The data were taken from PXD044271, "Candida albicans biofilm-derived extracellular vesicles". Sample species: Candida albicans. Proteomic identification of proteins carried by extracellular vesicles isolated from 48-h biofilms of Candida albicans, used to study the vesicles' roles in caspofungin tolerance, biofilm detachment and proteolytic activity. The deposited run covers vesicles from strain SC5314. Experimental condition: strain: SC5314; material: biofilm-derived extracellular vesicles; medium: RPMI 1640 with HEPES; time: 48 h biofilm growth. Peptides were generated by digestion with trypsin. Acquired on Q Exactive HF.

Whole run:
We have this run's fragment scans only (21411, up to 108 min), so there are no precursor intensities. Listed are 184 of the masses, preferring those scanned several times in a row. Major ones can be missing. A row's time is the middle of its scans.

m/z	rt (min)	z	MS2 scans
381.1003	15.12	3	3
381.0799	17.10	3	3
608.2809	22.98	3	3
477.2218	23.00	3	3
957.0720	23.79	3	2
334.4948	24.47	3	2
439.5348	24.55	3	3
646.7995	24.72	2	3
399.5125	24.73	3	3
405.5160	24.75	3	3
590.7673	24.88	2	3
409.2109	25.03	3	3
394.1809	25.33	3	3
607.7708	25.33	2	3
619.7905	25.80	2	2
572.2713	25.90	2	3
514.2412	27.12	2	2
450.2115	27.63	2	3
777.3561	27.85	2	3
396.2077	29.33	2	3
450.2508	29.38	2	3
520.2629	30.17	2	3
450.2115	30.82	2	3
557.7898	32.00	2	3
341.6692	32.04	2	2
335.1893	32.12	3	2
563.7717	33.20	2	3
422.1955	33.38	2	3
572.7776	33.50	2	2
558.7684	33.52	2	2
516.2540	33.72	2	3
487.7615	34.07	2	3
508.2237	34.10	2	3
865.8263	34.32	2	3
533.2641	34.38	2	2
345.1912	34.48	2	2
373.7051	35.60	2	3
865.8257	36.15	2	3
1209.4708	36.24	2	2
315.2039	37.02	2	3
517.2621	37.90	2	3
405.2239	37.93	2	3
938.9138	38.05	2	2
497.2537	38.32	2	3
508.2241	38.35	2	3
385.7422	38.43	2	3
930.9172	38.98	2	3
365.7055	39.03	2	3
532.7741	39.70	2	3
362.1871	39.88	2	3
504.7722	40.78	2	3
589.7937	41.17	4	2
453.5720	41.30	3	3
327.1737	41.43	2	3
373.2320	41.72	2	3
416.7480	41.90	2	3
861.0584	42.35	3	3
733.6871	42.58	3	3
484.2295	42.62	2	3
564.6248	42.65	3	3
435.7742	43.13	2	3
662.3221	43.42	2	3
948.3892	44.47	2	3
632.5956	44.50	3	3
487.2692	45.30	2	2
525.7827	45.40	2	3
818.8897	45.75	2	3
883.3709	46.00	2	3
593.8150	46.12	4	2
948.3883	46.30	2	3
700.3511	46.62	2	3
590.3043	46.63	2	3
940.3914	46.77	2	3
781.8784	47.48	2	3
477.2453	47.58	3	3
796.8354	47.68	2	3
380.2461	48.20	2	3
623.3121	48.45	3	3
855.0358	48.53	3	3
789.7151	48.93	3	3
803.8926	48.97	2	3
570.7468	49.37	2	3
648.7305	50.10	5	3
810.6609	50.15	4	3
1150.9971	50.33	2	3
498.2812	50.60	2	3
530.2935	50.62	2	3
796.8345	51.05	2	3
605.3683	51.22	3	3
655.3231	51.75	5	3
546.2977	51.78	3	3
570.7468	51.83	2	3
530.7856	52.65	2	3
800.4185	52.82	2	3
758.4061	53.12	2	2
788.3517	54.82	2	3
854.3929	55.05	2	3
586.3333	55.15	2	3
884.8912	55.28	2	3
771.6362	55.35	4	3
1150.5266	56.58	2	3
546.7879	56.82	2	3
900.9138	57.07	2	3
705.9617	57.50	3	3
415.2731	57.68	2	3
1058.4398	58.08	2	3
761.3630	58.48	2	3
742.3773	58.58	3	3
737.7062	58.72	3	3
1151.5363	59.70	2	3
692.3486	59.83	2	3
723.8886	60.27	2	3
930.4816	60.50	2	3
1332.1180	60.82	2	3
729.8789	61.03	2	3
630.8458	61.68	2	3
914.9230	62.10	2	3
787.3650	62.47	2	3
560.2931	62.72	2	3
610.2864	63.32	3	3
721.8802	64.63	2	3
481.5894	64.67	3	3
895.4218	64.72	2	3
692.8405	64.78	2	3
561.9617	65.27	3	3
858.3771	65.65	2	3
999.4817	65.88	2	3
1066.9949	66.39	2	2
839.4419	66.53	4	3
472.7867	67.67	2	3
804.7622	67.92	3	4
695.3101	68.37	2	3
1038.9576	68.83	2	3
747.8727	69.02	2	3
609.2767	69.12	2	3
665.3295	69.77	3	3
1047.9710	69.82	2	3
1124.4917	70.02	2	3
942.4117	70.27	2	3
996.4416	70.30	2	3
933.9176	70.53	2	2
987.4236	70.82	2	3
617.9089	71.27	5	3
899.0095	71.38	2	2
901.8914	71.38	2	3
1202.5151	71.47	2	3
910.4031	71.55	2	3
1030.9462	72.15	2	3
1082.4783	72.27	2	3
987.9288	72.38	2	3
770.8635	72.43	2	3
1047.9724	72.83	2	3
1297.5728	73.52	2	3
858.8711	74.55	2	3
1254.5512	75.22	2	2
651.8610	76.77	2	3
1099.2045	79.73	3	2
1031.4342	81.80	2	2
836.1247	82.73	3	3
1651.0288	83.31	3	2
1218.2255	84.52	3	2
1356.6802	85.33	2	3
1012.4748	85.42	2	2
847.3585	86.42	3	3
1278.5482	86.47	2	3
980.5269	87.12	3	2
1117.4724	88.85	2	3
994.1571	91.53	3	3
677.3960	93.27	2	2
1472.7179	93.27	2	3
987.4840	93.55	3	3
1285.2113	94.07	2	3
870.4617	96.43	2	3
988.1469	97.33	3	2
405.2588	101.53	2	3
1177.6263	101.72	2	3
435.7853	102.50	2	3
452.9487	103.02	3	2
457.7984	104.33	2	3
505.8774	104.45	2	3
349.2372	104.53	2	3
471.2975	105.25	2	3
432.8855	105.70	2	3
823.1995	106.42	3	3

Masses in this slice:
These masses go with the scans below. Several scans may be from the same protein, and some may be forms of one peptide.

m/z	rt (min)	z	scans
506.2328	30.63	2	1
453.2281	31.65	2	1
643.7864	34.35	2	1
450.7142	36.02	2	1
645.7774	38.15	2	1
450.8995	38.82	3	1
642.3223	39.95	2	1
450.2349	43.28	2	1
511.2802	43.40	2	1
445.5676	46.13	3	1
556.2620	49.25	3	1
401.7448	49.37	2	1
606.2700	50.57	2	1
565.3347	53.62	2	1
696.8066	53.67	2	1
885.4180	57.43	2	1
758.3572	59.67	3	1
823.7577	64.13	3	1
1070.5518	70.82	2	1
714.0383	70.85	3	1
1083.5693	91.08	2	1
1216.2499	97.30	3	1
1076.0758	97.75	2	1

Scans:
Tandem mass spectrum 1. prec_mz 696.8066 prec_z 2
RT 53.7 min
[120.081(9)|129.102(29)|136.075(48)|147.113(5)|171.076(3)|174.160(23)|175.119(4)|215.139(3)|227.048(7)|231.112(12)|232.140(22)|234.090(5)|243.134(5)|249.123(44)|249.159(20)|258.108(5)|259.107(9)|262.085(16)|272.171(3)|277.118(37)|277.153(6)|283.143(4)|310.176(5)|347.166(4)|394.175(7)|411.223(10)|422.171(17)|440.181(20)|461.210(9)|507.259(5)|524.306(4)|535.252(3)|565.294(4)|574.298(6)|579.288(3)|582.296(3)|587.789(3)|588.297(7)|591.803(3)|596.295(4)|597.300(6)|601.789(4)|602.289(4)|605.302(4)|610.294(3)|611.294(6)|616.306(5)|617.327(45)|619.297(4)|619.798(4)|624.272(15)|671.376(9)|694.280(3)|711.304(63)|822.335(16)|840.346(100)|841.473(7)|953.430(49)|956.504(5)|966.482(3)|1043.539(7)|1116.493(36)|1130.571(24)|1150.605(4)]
Candidate sequences:
1. EFYIESYNDGR - near certain, 99%
Fragment annotation:
120.081: immonium F
136.075: immonium Y
175.119: y1
215.139: int IE-CO
232.140: y2
243.134: int IE
249.123: a2
249.159: int YI-CO
259.107: b2-H2O
277.118: b2
277.153: int YI
347.166: y3
422.171: b3-H2O
440.181: b3
461.210: y4
535.252: b4-H2O
624.272: y5
694.280: y6-NH3
711.304: y6
822.335: y7-H2O
840.346: y7
953.430: y8
1116.493: y9

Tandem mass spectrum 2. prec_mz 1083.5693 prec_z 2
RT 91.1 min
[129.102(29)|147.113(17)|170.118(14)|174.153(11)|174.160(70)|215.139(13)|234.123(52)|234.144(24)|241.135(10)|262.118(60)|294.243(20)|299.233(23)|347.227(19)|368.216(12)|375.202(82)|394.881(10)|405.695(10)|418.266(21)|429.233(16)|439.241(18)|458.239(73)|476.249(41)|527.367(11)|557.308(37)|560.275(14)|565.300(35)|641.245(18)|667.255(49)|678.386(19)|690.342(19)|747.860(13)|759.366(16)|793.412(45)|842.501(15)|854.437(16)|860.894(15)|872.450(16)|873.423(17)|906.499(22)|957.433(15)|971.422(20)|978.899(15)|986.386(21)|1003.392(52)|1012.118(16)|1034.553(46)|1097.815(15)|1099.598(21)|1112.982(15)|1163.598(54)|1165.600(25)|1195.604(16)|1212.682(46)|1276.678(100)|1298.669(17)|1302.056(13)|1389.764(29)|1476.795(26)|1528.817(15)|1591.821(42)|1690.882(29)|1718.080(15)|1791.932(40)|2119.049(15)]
Candidate sequences:
1. NFLTVDSILEQIDIM[Oxidation]ALSK - near certain, 99%
Fragment annotation:
129.102: y1-H2O
147.113: y1
215.139: int LT
234.123: a2
234.144: y2
262.118: b2
347.227: y3
375.202: b3
418.266: y4
429.233: int LTVD
458.239: b4-H2O
476.249: b4
557.308: b5-H2O
565.300: y5
678.386: y6
690.342: b6
759.366: b7-H2O
793.412: y7
842.501: y8-CH4SO
872.450: b8-H2O
906.499: y8
1034.553: y9
1099.598: y10-CH4SO
1163.598: y10
1212.682: y11-CH4SO
1276.678: y11
1389.764: y12
1476.795: y13
1591.821: y14
1690.882: y15
1791.932: y16

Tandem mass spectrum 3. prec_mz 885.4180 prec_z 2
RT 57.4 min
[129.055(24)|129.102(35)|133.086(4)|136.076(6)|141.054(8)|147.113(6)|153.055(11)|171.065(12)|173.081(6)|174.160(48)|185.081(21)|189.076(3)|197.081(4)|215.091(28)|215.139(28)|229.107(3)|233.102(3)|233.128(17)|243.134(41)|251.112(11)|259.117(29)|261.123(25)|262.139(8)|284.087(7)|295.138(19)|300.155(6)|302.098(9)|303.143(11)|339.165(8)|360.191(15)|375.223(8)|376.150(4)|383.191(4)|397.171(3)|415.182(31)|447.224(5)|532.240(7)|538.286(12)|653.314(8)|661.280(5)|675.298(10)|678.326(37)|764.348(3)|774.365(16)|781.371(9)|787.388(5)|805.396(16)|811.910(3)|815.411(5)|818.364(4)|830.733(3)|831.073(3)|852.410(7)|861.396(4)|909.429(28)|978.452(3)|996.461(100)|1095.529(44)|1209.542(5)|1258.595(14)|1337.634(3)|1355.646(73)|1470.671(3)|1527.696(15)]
Candidate sequences:
1. LEGDPYVSGAQDYLDK - near certain, 99%
Fragment annotation:
129.102: y1-H2O
136.076: immonium Y
147.113: y1
215.139: a2
233.128: int PY-CO
243.134: b2
261.123: int PY
262.139: y2
284.087: int EGD-H2O
300.155: b3
302.098: int EGD
360.191: int PYV
375.223: y3
376.150: int DPY
397.171: b4-H2O
415.182: b4
447.224: int PYVS
538.286: y4
653.314: y5
675.298: b6
678.326: y12²⁺
764.348: y14²⁺
774.365: b7
781.371: y6
852.410: y7
861.396: b8
909.429: y8
978.452: y9-H2O
996.461: y9
1095.529: y10
1258.595: y11
1337.634: y12-H2O
1355.646: y12
1470.671: y13
1527.696: y14

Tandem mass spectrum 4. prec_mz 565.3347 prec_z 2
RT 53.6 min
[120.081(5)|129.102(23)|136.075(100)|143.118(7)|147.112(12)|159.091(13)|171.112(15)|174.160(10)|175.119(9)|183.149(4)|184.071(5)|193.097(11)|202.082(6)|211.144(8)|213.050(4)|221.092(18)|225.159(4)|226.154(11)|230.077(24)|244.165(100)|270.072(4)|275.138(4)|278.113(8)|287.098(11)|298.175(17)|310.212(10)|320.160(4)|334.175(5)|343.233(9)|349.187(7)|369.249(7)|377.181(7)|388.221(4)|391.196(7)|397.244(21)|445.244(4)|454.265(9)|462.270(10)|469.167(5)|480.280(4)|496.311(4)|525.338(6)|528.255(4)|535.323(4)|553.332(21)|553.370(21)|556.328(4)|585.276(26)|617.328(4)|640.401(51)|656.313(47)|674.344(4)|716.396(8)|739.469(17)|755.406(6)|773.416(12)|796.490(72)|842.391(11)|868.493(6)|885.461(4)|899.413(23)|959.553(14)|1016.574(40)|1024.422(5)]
Candidate sequences:
1. LGYGVSPLVPK - near certain, 99%
Fragment annotation:
129.102: y1-H2O
136.075: immonium Y
143.118: a2
147.112: y1
171.112: b2
183.149: int PL-CO
193.097: int GY-CO
211.144: int PL
221.092: int GY
226.154: y2-H2O
244.165: y2
278.113: int GYG
298.175: int SPL
310.212: int PLV
320.160: int YGV
334.175: b3
343.233: y3
377.181: int GYGV
391.196: b4
397.244: int VSPL
480.280: y9²⁺
553.370: y5
556.328: p-H2O²⁺
640.401: y6
674.344: b7
739.469: y7
796.490: y8
868.493: b9-H2O
959.553: y9
1016.574: y10

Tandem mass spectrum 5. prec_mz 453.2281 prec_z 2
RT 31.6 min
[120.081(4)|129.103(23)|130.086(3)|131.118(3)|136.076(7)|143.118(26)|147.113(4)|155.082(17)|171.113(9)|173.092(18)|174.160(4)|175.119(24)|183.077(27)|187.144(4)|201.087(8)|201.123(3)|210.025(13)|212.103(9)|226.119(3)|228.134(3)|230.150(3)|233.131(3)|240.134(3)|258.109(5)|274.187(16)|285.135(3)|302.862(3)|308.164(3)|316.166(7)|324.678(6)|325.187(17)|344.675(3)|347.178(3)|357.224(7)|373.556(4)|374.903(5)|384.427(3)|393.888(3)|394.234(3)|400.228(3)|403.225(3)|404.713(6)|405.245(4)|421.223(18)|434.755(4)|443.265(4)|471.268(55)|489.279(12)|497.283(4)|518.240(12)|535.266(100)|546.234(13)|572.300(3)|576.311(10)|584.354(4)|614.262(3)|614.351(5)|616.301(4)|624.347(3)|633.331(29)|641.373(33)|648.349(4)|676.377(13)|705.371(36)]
Candidate sequences:
1. EAGLNM[Oxidation]VR - very likely, 95%
Fragment annotation:
143.118: int GL-CO
171.113: int GL
173.092: a2
175.119: y1
183.077: b2-H2O
201.087: b2
228.134: int LN
258.109: b3
274.187: y2
316.166: y5-NH3²⁺
324.678: y5²⁺
344.675: y6-NH3²⁺
357.224: y3-CH4SO
421.223: y3
471.268: y4-CH4SO
518.240: y4-NH3
535.266: y4
584.354: y5-CH4SO
614.262: b6-H2O
641.373: y6-CH4SO
648.349: y5
705.371: y6

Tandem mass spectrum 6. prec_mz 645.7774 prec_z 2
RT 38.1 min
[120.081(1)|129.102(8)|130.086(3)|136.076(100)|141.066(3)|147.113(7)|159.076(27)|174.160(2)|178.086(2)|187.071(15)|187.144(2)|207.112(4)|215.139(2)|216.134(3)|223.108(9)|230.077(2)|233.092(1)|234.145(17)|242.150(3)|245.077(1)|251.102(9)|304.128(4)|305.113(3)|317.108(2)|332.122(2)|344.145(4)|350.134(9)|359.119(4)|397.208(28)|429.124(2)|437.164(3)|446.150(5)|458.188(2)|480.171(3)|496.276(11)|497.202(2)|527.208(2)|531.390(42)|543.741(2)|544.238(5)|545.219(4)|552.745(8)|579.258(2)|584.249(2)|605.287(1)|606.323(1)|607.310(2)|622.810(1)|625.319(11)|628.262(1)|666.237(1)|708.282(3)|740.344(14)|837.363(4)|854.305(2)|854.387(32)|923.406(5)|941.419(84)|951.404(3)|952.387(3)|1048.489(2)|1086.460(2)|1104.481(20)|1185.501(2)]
Candidate sequences:
1. DAYSNDEVYSK - near certain, 99%
Fragment annotation:
129.102: y1-H2O
130.086: y1-NH3
136.076: immonium Y
147.113: y1
159.076: a2
187.071: b2
216.134: y2-H2O
223.108: int YS-CO
230.077: int ND
233.092: int YS-H2O
234.145: y2
245.077: int DE
251.102: int YS
317.108: int SND
332.122: b3-H2O
344.145: int DEV
350.134: b3
359.119: int NDE
397.208: y3
437.164: b4
446.150: int SNDE
458.188: int NDEV
480.171: int YSND
496.276: y4
543.741: y9-H2O²⁺
544.238: y9-NH3²⁺
552.745: y9²⁺
579.258: y10-H2O²⁺
607.310: y5-H2O
625.319: y5
666.237: b6
740.344: y6
837.363: y7-NH3
854.387: y7
923.406: y8-H2O
941.419: y8
1104.481: y9

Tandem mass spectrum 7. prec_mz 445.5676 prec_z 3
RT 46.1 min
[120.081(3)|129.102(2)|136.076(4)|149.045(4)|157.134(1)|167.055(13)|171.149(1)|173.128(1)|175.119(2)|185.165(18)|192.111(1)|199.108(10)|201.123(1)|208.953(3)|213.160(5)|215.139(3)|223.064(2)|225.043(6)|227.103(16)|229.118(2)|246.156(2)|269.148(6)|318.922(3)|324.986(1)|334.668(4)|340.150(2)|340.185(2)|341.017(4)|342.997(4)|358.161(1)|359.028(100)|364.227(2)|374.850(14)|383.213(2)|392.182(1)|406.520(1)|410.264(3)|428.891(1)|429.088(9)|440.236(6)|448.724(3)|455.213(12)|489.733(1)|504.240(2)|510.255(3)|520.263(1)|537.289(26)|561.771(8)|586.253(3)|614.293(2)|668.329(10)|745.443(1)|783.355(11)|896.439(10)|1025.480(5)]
Candidate sequences:
1. VIPEIDMPGHAR - near certain, 99%
Fragment annotation:
175.119: y1
185.165: a2
192.111: y3²⁺
213.160: b2
246.156: y2
269.148: y5²⁺
334.668: y6²⁺
340.150: int EID-H2O
340.185: int IPE
358.161: int EID
374.850: y10³⁺
383.213: y3
392.182: y7²⁺
440.236: y4
448.724: y8²⁺
455.213: int PEID
504.240: y9-H2O²⁺
520.263: y5-NH3
537.289: y5
561.771: y10²⁺
586.253: int PEIDM
668.329: y6
783.355: y7
896.439: y8
1025.480: y9

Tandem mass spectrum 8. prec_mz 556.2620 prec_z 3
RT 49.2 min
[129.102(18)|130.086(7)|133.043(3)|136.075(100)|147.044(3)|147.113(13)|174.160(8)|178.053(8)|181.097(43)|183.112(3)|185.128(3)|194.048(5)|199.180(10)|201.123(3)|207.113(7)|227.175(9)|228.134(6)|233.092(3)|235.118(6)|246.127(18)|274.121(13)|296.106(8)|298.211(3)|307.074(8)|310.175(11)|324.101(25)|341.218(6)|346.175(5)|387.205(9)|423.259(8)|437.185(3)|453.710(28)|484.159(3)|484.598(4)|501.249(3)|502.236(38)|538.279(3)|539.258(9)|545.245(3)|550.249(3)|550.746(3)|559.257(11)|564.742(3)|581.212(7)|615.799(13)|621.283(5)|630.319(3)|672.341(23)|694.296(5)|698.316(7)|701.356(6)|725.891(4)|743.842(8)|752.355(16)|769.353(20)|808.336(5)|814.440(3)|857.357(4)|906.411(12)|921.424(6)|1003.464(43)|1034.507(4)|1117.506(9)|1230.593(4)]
Candidate sequences:
1. YC[Carbamidomethyl]LLNPHAC[Carbamidomethyl]DLYK - near certain, 99%
Fragment annotation:
129.102: y1-H2O
130.086: y1-NH3
133.043: immonium C(cam)
136.075: immonium Y
147.113: y1
199.180: int LL-CO
227.175: int LL
228.134: int LN
235.118: int PH
246.127: int C[Carbamidomethyl]L-CO
274.121: int C[Carbamidomethyl]L
296.106: a2
310.175: y2
324.101: b2
341.218: int LLN
387.205: int C[Carbamidomethyl]LL
423.259: y3
437.185: b3
453.710: y7²⁺
484.159: int HAC[Carbamidomethyl]D
501.249: int C[Carbamidomethyl]LLN
502.236: y8²⁺
550.746: y9-NH3²⁺
559.257: y9²⁺
581.212: int PHAC[Carbamidomethyl]D
615.799: y10²⁺
672.341: y11²⁺
694.296: int PHAC[Carbamidomethyl]DL
698.316: y5
743.842: y12-NH3²⁺
752.355: y12²⁺
769.353: y6
906.411: y7
1003.464: y8
1117.506: y9
1230.593: y10

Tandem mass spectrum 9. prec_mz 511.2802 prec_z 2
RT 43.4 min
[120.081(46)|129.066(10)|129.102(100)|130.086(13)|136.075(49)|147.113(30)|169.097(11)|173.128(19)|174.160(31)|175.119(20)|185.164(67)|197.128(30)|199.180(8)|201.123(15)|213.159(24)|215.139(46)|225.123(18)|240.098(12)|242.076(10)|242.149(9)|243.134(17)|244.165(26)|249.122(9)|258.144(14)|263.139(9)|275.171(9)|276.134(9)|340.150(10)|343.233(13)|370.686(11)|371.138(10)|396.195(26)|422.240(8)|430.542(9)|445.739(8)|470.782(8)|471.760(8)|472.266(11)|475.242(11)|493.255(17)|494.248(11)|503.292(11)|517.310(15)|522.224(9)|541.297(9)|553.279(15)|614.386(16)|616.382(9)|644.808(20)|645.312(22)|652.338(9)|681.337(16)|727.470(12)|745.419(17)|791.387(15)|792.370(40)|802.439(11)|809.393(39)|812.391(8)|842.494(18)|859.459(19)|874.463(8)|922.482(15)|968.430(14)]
Candidate sequences:
1. VLQQMFQK - near certain, 99%
Fragment annotation:
120.081: immonium F
129.102: y1-H2O
130.086: y1-NH3
147.113: y1
185.164: a2
213.159: b2
258.144: y2-NH3
275.171: y2
422.240: y3
553.279: y4
681.337: y5
792.370: y6-NH3
809.393: y6
922.482: y7

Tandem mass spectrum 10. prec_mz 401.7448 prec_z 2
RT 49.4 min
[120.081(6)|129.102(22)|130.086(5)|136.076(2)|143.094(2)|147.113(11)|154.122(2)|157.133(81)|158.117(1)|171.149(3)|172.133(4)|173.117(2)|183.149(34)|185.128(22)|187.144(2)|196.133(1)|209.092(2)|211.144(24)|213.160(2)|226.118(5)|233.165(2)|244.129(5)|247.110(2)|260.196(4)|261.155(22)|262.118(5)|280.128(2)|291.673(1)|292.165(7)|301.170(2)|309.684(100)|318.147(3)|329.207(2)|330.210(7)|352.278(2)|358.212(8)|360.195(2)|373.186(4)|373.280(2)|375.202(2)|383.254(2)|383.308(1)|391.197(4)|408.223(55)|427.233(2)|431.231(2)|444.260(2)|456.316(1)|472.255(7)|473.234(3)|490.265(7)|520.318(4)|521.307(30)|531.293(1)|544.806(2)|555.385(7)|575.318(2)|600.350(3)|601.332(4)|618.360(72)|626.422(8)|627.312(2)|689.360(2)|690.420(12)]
Candidate sequences:
1. ALPIFNK - very likely, 90%
Fragment annotation:
120.081: immonium F
129.102: y1-H2O
130.086: y1-NH3
147.113: y1
157.133: a2
183.149: int LP-CO
185.128: b2
211.144: int LP
244.129: y2-NH3
261.155: y2
262.118: int FN
301.170: y5-NH3²⁺
309.684: y5²⁺
358.212: int PIF
375.202: int IFN
391.197: y3-NH3
408.223: y3
472.255: int PIFN
521.307: y4
601.332: y5-NH3
618.360: y5

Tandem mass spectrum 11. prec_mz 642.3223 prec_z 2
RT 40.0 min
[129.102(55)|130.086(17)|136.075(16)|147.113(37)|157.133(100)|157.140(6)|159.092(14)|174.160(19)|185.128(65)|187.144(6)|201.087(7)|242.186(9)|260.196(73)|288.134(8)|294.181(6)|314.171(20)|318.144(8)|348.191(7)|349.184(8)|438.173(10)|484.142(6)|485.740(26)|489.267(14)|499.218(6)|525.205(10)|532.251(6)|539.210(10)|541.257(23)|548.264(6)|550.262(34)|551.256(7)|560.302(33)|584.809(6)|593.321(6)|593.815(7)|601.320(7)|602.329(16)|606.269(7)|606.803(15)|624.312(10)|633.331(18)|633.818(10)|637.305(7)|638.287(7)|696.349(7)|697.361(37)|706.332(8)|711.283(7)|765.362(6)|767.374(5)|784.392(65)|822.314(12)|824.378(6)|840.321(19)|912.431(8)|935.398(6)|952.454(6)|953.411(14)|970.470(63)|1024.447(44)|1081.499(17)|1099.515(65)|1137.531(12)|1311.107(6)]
Candidate sequences:
1. AIEWSHANDLK - near certain, 99%
Fragment annotation:
129.102: y1-H2O
130.086: y1-NH3
147.113: y1
157.133: a2
159.092: immonium W
185.128: b2
242.186: y2-H2O
260.196: y2
314.171: b3
349.184: y6²⁺
438.173: int HAND
485.740: y8²⁺
489.267: y4
541.257: y9-H2O²⁺
550.262: y9²⁺
560.302: y5
606.803: y10²⁺
697.361: y6
706.332: b6-H2O
767.374: y7-NH3
784.392: y7
952.454: y8-H2O
970.470: y8
1024.447: b9
1081.499: y9-H2O
1099.515: y9
1137.531: b10

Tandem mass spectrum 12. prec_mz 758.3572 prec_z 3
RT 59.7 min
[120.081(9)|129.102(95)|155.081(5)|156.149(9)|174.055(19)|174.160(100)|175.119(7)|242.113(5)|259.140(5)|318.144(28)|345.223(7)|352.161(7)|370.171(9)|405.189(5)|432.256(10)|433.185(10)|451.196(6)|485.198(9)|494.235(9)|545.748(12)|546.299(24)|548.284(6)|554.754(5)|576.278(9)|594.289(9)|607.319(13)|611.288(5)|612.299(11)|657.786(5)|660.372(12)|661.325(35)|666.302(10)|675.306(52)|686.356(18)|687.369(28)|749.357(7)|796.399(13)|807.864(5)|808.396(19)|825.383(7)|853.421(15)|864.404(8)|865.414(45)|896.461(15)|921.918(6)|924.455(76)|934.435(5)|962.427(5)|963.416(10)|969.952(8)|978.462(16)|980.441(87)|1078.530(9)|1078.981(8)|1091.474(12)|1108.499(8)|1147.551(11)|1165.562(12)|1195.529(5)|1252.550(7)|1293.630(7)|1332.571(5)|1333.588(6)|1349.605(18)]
Candidate sequences:
1. VM[Oxidation]IDLHGAPNTQN[Deamidated]GFDNSGLR - very likely, 95%
Fragment annotation:
120.081: immonium F
175.119: y1
345.223: y3
432.256: y4
545.748: y10-H2O²⁺
546.299: y5
554.754: y10²⁺
661.325: y6
808.396: y7
853.421: b8
865.414: y8
962.427: y9-H2O
963.416: y9-NH3
980.441: y9
1078.981: y20-NH3²⁺
1091.474: y10-NH3
1108.499: y10
1147.551: b11-H2O
1165.562: b11
1293.630: b12

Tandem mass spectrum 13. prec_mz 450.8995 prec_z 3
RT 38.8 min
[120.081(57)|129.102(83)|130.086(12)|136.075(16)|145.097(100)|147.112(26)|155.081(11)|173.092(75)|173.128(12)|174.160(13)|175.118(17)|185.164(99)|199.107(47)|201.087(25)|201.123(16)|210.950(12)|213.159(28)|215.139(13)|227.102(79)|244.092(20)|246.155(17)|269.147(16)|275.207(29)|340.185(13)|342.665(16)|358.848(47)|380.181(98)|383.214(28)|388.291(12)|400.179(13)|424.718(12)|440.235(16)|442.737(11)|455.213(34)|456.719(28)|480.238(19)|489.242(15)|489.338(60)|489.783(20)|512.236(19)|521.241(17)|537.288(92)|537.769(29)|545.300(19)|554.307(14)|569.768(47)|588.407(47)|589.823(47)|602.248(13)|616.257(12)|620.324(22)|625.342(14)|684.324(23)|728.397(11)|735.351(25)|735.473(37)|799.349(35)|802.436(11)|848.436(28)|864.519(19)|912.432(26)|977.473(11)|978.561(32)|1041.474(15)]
Relative to scan 7, this peptide measures about 16.00 Da heavier. Recurring here: that scan's b2, y1, y2, y3, y4, y5 and y5²⁺. Moved by the same mass, divided by the ion's charge: that scan's y6 to 684.324, y6²⁺ to 342.665, y7 to 799.349, y7²⁺ to 400.179, y8 to 912.432.
Candidate sequences:
1. VIPEIDM[Oxidation]PGHAR - near certain, 99%
Fragment annotation:
175.118: y1
185.164: a2
213.159: b2
246.155: y2
269.147: y5²⁺
340.185: int IPE
342.665: y6²⁺
380.181: y10³⁺
383.214: y3
400.179: y7²⁺
424.718: y8-CH4SO²⁺
440.235: y4
455.213: int PEID
456.719: y8²⁺
489.242: y9-CH4SO²⁺
512.236: y9-H2O²⁺
521.241: y9²⁺
537.288: y5
537.769: y10-CH4SO²⁺
569.768: y10²⁺
602.248: int PEIDM[Oxidation]
620.324: y6-CH4SO
684.324: y6
735.351: y7-CH4SO
799.349: y7
848.436: y8-CH4SO
912.432: y8
977.473: y9-CH4SO
1041.474: y9
Apparently also in the isolation window: TAAENEFVTLKK [z=3] - y1 147.112, b2 173.092, y2 275.207, y3 388.291, y4 489.338, y5 588.407, b6 616.257, y6 735.473, y7 864.519, y8 978.561

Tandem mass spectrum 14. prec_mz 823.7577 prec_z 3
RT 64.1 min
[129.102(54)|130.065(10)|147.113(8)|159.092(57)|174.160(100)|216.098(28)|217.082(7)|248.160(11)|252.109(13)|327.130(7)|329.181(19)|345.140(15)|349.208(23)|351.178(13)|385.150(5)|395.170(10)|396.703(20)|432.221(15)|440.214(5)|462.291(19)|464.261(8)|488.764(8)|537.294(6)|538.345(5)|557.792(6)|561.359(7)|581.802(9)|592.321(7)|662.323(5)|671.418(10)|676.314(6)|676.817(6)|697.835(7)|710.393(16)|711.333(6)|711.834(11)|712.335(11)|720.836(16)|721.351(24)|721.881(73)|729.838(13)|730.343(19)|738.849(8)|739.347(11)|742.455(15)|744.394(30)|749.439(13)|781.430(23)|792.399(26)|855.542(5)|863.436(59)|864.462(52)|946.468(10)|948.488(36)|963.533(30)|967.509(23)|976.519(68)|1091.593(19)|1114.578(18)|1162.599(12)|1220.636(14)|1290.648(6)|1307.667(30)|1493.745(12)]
Candidate sequences:
1. NHVLGAEAALWSEQVDSTVLTTK - near certain, 99%
Fragment annotation:
129.102: y1-H2O
147.113: y1
159.092: immonium W
217.082: int SE
248.160: y2
252.109: b2
327.130: int SEQ-H2O
345.140: int SEQ
349.208: y3
351.178: b3
396.703: b8²⁺
432.221: b9²⁺
462.291: y4
464.261: b4
488.764: b10²⁺
537.294: y10-H2O²⁺
561.359: y5
581.802: b11²⁺
592.321: b6
749.439: y7
792.399: b8
863.436: b9
864.462: y8
963.533: y9
976.519: b10
1091.593: y10
1162.599: b11
1220.636: y11
1290.648: y12-NH3
1307.667: y12
1493.745: y13

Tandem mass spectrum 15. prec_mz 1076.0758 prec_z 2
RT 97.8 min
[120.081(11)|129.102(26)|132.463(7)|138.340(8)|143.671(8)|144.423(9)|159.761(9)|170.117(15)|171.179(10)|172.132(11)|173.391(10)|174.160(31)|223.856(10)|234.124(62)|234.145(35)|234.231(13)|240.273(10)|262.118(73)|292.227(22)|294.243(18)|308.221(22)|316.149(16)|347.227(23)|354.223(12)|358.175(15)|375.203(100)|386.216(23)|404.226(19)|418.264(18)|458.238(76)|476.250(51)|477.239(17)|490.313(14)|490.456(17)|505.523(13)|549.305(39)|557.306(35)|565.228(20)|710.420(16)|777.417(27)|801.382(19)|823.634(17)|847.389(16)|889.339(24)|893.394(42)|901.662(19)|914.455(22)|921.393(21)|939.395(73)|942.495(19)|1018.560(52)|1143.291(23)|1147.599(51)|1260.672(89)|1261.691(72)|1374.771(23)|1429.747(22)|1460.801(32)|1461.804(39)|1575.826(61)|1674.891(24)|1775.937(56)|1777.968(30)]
Candidate sequences:
1. NFLTVDSILEQIDIMALSK selected as M+1 - near certain, 99%
Fragment annotation:
120.081: immonium F
129.102: y1-H2O
234.124: a2
234.145: y2
262.118: b2
316.149: int TVD
347.227: y3
358.175: b3-NH3
375.203: b3
418.264: y4
458.238: b4-H2O
476.250: b4
549.305: y5
557.306: b5-H2O
777.417: y7
1018.560: y9
1147.599: y10
1260.672: y11
1460.801: y13
1461.804: y13 13C
1575.826: y14
1674.891: y15
1775.937: y16

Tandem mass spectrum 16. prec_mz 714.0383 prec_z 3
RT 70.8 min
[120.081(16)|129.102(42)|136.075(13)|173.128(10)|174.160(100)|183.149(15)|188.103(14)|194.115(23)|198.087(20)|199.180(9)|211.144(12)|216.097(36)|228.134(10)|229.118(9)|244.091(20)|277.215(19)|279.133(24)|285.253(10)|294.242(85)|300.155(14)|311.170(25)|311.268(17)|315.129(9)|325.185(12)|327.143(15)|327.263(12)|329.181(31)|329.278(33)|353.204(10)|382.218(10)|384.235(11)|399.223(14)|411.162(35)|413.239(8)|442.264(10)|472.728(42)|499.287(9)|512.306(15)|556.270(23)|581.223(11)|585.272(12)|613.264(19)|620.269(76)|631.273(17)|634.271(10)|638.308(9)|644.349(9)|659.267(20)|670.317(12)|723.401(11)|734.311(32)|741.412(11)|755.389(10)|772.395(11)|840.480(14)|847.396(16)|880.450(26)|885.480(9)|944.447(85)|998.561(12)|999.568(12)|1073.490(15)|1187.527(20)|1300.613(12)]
Candidate sequences:
1. NTIIGIEVLNEPLNPNM[Oxidation]DK - near certain, 99%
Fragment annotation:
129.102: y1-H2O
188.103: a2
198.087: b2-H2O
216.097: b2
300.155: int GIE
311.170: b3-H2O
325.185: int PLN
329.181: b3
399.223: int GIEV
413.239: int IGIE
442.264: b4
472.728: y8²⁺
499.287: b5
556.270: y5-CH4SO
620.269: y5
670.317: y6-CH4SO
723.401: b7-H2O
734.311: y6
741.412: b7
840.480: b8
847.396: y7
880.450: y8-CH4SO
944.447: y8
1073.490: y9
1187.527: y10
1300.613: y11

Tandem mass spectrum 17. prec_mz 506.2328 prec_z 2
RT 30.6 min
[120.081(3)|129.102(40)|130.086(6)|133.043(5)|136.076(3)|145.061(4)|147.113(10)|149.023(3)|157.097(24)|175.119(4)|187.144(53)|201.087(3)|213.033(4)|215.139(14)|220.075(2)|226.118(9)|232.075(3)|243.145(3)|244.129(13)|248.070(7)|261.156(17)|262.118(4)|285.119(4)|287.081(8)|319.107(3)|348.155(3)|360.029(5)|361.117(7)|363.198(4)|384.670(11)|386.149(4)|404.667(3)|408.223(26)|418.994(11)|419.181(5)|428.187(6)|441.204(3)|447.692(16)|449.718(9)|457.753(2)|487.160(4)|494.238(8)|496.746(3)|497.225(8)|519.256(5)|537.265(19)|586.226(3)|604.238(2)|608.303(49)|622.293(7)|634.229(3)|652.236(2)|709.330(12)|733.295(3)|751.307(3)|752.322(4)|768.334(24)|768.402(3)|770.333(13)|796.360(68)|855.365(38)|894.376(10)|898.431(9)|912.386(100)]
Candidate sequences:
1. VGSC[Carbamidomethyl]AEFNK - near certain, 99%
Fragment annotation:
120.081: immonium F
129.102: a2
130.086: y1-NH3
133.043: immonium C(cam)
145.061: int GS
147.113: y1
157.097: b2
201.087: int AE
220.075: int SC[Carbamidomethyl]-CO
226.118: b3-H2O
232.075: int C[Carbamidomethyl]A
243.145: y2-H2O
244.129: b3
248.070: int SC[Carbamidomethyl]
261.156: y2
262.118: int FN
319.107: int SC[Carbamidomethyl]A
348.155: int AEF
361.117: int C[Carbamidomethyl]AE
384.670: y6²⁺
386.149: b4-H2O
408.223: y3
419.181: y7-H2O²⁺
428.187: y7²⁺
447.692: y8-H2O²⁺
497.225: p-H2O²⁺
519.256: y4-H2O
537.265: y4
586.226: b6-H2O
604.238: b6
608.303: y5
733.295: b7-H2O
751.307: b7
768.334: y6
855.365: y7
894.376: y8-H2O
912.386: y8
Apparently also in the isolation window: TLSSQMSTR [z=2] - y1 175.119, b2 215.139, y3 363.198, y4 494.238, y5 622.293, y6 709.330, y7 796.360

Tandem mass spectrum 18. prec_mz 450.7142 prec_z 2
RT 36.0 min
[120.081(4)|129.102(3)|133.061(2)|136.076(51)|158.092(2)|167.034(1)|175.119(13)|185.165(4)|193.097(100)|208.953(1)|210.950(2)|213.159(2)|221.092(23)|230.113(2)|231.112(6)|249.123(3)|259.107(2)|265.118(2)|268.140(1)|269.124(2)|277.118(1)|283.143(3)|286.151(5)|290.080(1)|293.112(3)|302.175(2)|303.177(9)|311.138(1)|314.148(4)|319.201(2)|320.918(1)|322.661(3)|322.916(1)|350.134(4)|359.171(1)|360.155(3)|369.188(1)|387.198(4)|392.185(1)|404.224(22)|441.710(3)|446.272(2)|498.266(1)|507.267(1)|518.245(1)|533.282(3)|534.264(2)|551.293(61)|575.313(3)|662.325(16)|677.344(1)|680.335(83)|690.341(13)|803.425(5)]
Candidate sequences:
1. GYEFTQR - near certain, 99%
Fragment annotation:
120.081: immonium F
136.076: immonium Y
158.092: y1-NH3
175.119: y1
193.097: a2
221.092: b2
230.113: int TQ
231.112: int FT-H2O
249.123: int FT
259.107: int EF-H2O
265.118: int YE-CO
277.118: int EF
286.151: y2-NH3
293.112: int YE
303.177: y2
350.134: b3
387.198: y3-NH3
404.224: y3
441.710: p-H2O²⁺
533.282: y4-H2O
534.264: y4-NH3
551.293: y4
662.325: y5-H2O
680.335: y5

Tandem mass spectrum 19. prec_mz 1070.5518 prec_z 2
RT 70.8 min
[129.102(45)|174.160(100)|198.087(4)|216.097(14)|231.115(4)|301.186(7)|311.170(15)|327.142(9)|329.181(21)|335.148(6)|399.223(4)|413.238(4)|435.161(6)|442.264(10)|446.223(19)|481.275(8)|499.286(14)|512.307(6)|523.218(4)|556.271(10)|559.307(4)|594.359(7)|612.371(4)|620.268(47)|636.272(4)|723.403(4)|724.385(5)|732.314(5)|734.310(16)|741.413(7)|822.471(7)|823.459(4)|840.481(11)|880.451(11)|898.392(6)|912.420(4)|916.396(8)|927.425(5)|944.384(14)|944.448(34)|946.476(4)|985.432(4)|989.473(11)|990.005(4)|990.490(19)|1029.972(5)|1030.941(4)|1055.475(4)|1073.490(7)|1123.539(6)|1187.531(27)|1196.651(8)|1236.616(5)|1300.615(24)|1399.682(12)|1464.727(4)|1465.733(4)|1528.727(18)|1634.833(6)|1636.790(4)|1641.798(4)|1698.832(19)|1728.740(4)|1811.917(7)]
The same neutral mass as scan 16, in a different charge state and at about the same time. Recurring here: scan 16's b7, b8, y5, y6, y8, y9, y10 and y11.
Candidate sequences:
1. NTIIGIEVLNEPLNPNM[Oxidation]DK - near certain, 99%
Fragment annotation:
129.102: y1-H2O
198.087: b2-H2O
216.097: b2
301.186: a3
311.170: b3-H2O
329.181: b3
399.223: int GIEV
413.238: int IGIE
442.264: b4
481.275: b5-H2O
499.286: b5
523.218: y4
556.271: y5-CH4SO
594.359: b6-H2O
612.371: b6
620.268: y5
723.403: b7-H2O
724.385: b7-NH3
734.310: y6
741.413: b7
822.471: b8-H2O
823.459: b8-NH3
840.481: b8
880.451: y8-CH4SO
927.425: y8-NH3
944.448: y8
1055.475: y9-H2O
1073.490: y9
1123.539: y10-CH4SO
1187.531: y10
1196.651: b11
1236.616: y11-CH4SO
1300.615: y11
1399.682: y12
1464.727: y13-CH4SO
1465.733: y13-CH4SO 13C
1528.727: y13
1634.833: y15-CH4SO
1641.798: y14
1698.832: y15
1811.917: y16

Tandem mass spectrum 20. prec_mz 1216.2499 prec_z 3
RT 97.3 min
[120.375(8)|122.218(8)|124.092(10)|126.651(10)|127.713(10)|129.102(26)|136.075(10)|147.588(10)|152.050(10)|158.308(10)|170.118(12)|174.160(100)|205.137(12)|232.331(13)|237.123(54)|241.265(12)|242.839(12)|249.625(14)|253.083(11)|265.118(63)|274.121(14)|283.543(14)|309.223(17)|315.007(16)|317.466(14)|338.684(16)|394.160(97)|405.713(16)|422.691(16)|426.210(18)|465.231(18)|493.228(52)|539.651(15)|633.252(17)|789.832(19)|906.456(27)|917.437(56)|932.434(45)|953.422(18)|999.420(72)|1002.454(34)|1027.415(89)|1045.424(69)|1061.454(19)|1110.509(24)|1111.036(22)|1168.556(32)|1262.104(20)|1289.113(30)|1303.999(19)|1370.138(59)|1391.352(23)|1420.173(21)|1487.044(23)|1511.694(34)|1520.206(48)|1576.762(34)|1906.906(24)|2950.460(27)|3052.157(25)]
Candidate sequences:
1. TYEVISNVYNELSDIFIDDVFHVGNDELQEK selected as M+2 - very likely, 90%
Fragment annotation:
129.102: y1-H2O
136.075: immonium Y
237.123: a2
265.118: b2
394.160: b3
465.231: a4
493.228: b4
906.456: b8
932.434: y8
1168.556: y10
1370.138: y23²⁺
1511.694: y13-H2O
1520.206: y26²⁺
1576.762: y27²⁺

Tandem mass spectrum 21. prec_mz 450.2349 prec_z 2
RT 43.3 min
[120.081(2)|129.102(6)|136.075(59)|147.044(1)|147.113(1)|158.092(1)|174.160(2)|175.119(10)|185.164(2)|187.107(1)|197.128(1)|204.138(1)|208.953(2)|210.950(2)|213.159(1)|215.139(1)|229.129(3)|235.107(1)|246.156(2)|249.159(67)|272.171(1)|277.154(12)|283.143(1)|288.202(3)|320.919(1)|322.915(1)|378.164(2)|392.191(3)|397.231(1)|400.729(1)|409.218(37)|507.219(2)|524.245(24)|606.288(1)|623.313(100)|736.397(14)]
Candidate sequences:
1. YIVDYAR - near certain, 98%
Fragment annotation:
136.075: immonium Y
158.092: y1-NH3
175.119: y1
185.164: int IV-CO
213.159: int IV
229.129: y2-NH3
235.107: int YA
246.156: y2
249.159: a2
277.154: b2
378.164: int VDY
392.191: y3-NH3
409.218: y3
507.219: y4-NH3
524.245: y4
606.288: y5-NH3
623.313: y5
736.397: y6

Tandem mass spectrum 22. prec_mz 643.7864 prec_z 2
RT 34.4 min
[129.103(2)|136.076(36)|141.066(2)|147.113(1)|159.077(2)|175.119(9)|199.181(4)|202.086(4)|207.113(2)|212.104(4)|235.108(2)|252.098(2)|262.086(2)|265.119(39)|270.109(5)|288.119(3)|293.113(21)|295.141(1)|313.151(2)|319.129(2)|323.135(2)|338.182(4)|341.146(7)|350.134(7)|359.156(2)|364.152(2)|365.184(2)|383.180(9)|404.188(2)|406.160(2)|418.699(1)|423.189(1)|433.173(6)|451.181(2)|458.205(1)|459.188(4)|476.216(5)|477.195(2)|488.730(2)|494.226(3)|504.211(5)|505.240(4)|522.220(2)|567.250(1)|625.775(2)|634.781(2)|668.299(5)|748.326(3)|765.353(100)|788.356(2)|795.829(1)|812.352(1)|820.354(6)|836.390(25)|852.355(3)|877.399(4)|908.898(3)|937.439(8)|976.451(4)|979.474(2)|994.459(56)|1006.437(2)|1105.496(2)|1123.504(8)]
Candidate sequences:
1. YEGTAPYTNDR - near certain, 99%
Fragment annotation:
136.076: immonium Y
141.066: int GT-H2O
159.077: int GT
175.119: y1
265.119: a2
270.109: int EGT-H2O
288.119: int EGT
293.113: b2
350.134: b3
359.156: int EGTA
383.180: y6²⁺
404.188: y3
418.699: y7²⁺
423.189: a4
433.173: b4-H2O
451.181: b4
476.216: int PYTN
488.730: y9-H2O²⁺
494.226: a5
504.211: b5-H2O
505.240: y4
522.220: b5
634.781: p-H2O²⁺
668.299: y5
748.326: y6-NH3
765.353: y6
836.390: y7
937.439: y8
976.451: y9-H2O
994.459: y9
1105.496: y10-H2O
1123.504: y10

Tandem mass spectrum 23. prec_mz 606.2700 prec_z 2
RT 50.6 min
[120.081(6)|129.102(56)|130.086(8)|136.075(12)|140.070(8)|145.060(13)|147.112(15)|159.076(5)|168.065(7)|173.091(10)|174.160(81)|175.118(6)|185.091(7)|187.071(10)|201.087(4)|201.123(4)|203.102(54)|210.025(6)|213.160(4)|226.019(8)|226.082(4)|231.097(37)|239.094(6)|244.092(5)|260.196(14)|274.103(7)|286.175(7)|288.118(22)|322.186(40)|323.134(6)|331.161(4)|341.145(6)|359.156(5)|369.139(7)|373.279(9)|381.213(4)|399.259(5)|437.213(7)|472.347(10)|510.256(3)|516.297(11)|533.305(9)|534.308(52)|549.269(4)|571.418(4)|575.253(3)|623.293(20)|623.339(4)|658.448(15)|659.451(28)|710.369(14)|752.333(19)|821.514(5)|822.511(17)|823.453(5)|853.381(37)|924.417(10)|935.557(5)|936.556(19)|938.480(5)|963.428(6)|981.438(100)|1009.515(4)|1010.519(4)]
Candidate sequences:
1. TEGATEWDFR - near certain, 99%
Fragment annotation:
120.081: immonium F
159.076: int EG-CO
173.091: int AT
175.118: y1
187.071: int EG
203.102: a2
231.097: b2
288.118: b3
322.186: y2
331.161: a4
341.145: b4-H2O
359.156: b4
437.213: y3
623.293: y4
752.333: y5
853.381: y6
924.417: y7
963.428: y8-H2O
981.438: y8

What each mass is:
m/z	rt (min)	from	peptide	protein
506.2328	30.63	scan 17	VGSC[Carbamidomethyl]AEFNK	EXG2
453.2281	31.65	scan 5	EAGLNM[Oxidation]VR	EXG2
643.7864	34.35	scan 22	YEGTAPYTNDR	EXG2
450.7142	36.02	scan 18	GYEFTQR	HEX1
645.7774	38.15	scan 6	DAYSNDEVYSK	HEX1
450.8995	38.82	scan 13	VIPEIDM[Oxidation]PGHAR	HEX1
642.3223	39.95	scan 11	AIEWSHANDLK	EXG2
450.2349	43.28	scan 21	YIVDYAR	HEX1
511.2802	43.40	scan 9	VLQQMFQK	EXG2
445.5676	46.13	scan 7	VIPEIDMPGHAR	HEX1
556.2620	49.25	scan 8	YC[Carbamidomethyl]LLNPHAC[Carbamidomethyl]DLYK	HEX1
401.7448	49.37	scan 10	ALPIFNK	HEX1
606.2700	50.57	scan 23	TEGATEWDFR	EXG2
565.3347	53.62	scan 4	LGYGVSPLVPK	HEX1
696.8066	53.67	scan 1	EFYIESYNDGR	EXG2
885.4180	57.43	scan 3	LEGDPYVSGAQDYLDK	EXG2
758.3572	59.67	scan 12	VM[Oxidation]IDLHGAPNTQN[Deamidated]GFDNSGLR	EXG2
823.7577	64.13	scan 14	NHVLGAEAALWSEQVDSTVLTTK	a variant or close relative of HEX1
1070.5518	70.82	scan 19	NTIIGIEVLNEPLNPNM[Oxidation]DK	EXG2
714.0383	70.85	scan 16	NTIIGIEVLNEPLNPNM[Oxidation]DK	EXG2
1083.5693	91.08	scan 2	NFLTVDSILEQIDIM[Oxidation]ALSK	HEX1
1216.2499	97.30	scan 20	TYEVISNVYNELSDIFIDDVFHVGNDELQEK selected as M+2	HEX1
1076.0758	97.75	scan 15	NFLTVDSILEQIDIMALSK selected as M+1	HEX1

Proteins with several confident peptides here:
- Scans 1, 3, 5, 9, 11, 12, 16, 17, 19, 22 and 23: 10 peptides of Glucan 1,3-beta-glucosidase 2 (EXG2, Q5AIA1). These scans cover residues 113-120, 131-178, 198-205, 217-235, 238-248, 365-384 and 422-431 of its 479 residues.
- Scans 2, 4, 6, 7, 8, 10, 13, 14, 15, 18, 20 and 21: 10 peptides of Beta-hexosaminidase (HEX1, P43077) or of its close relatives.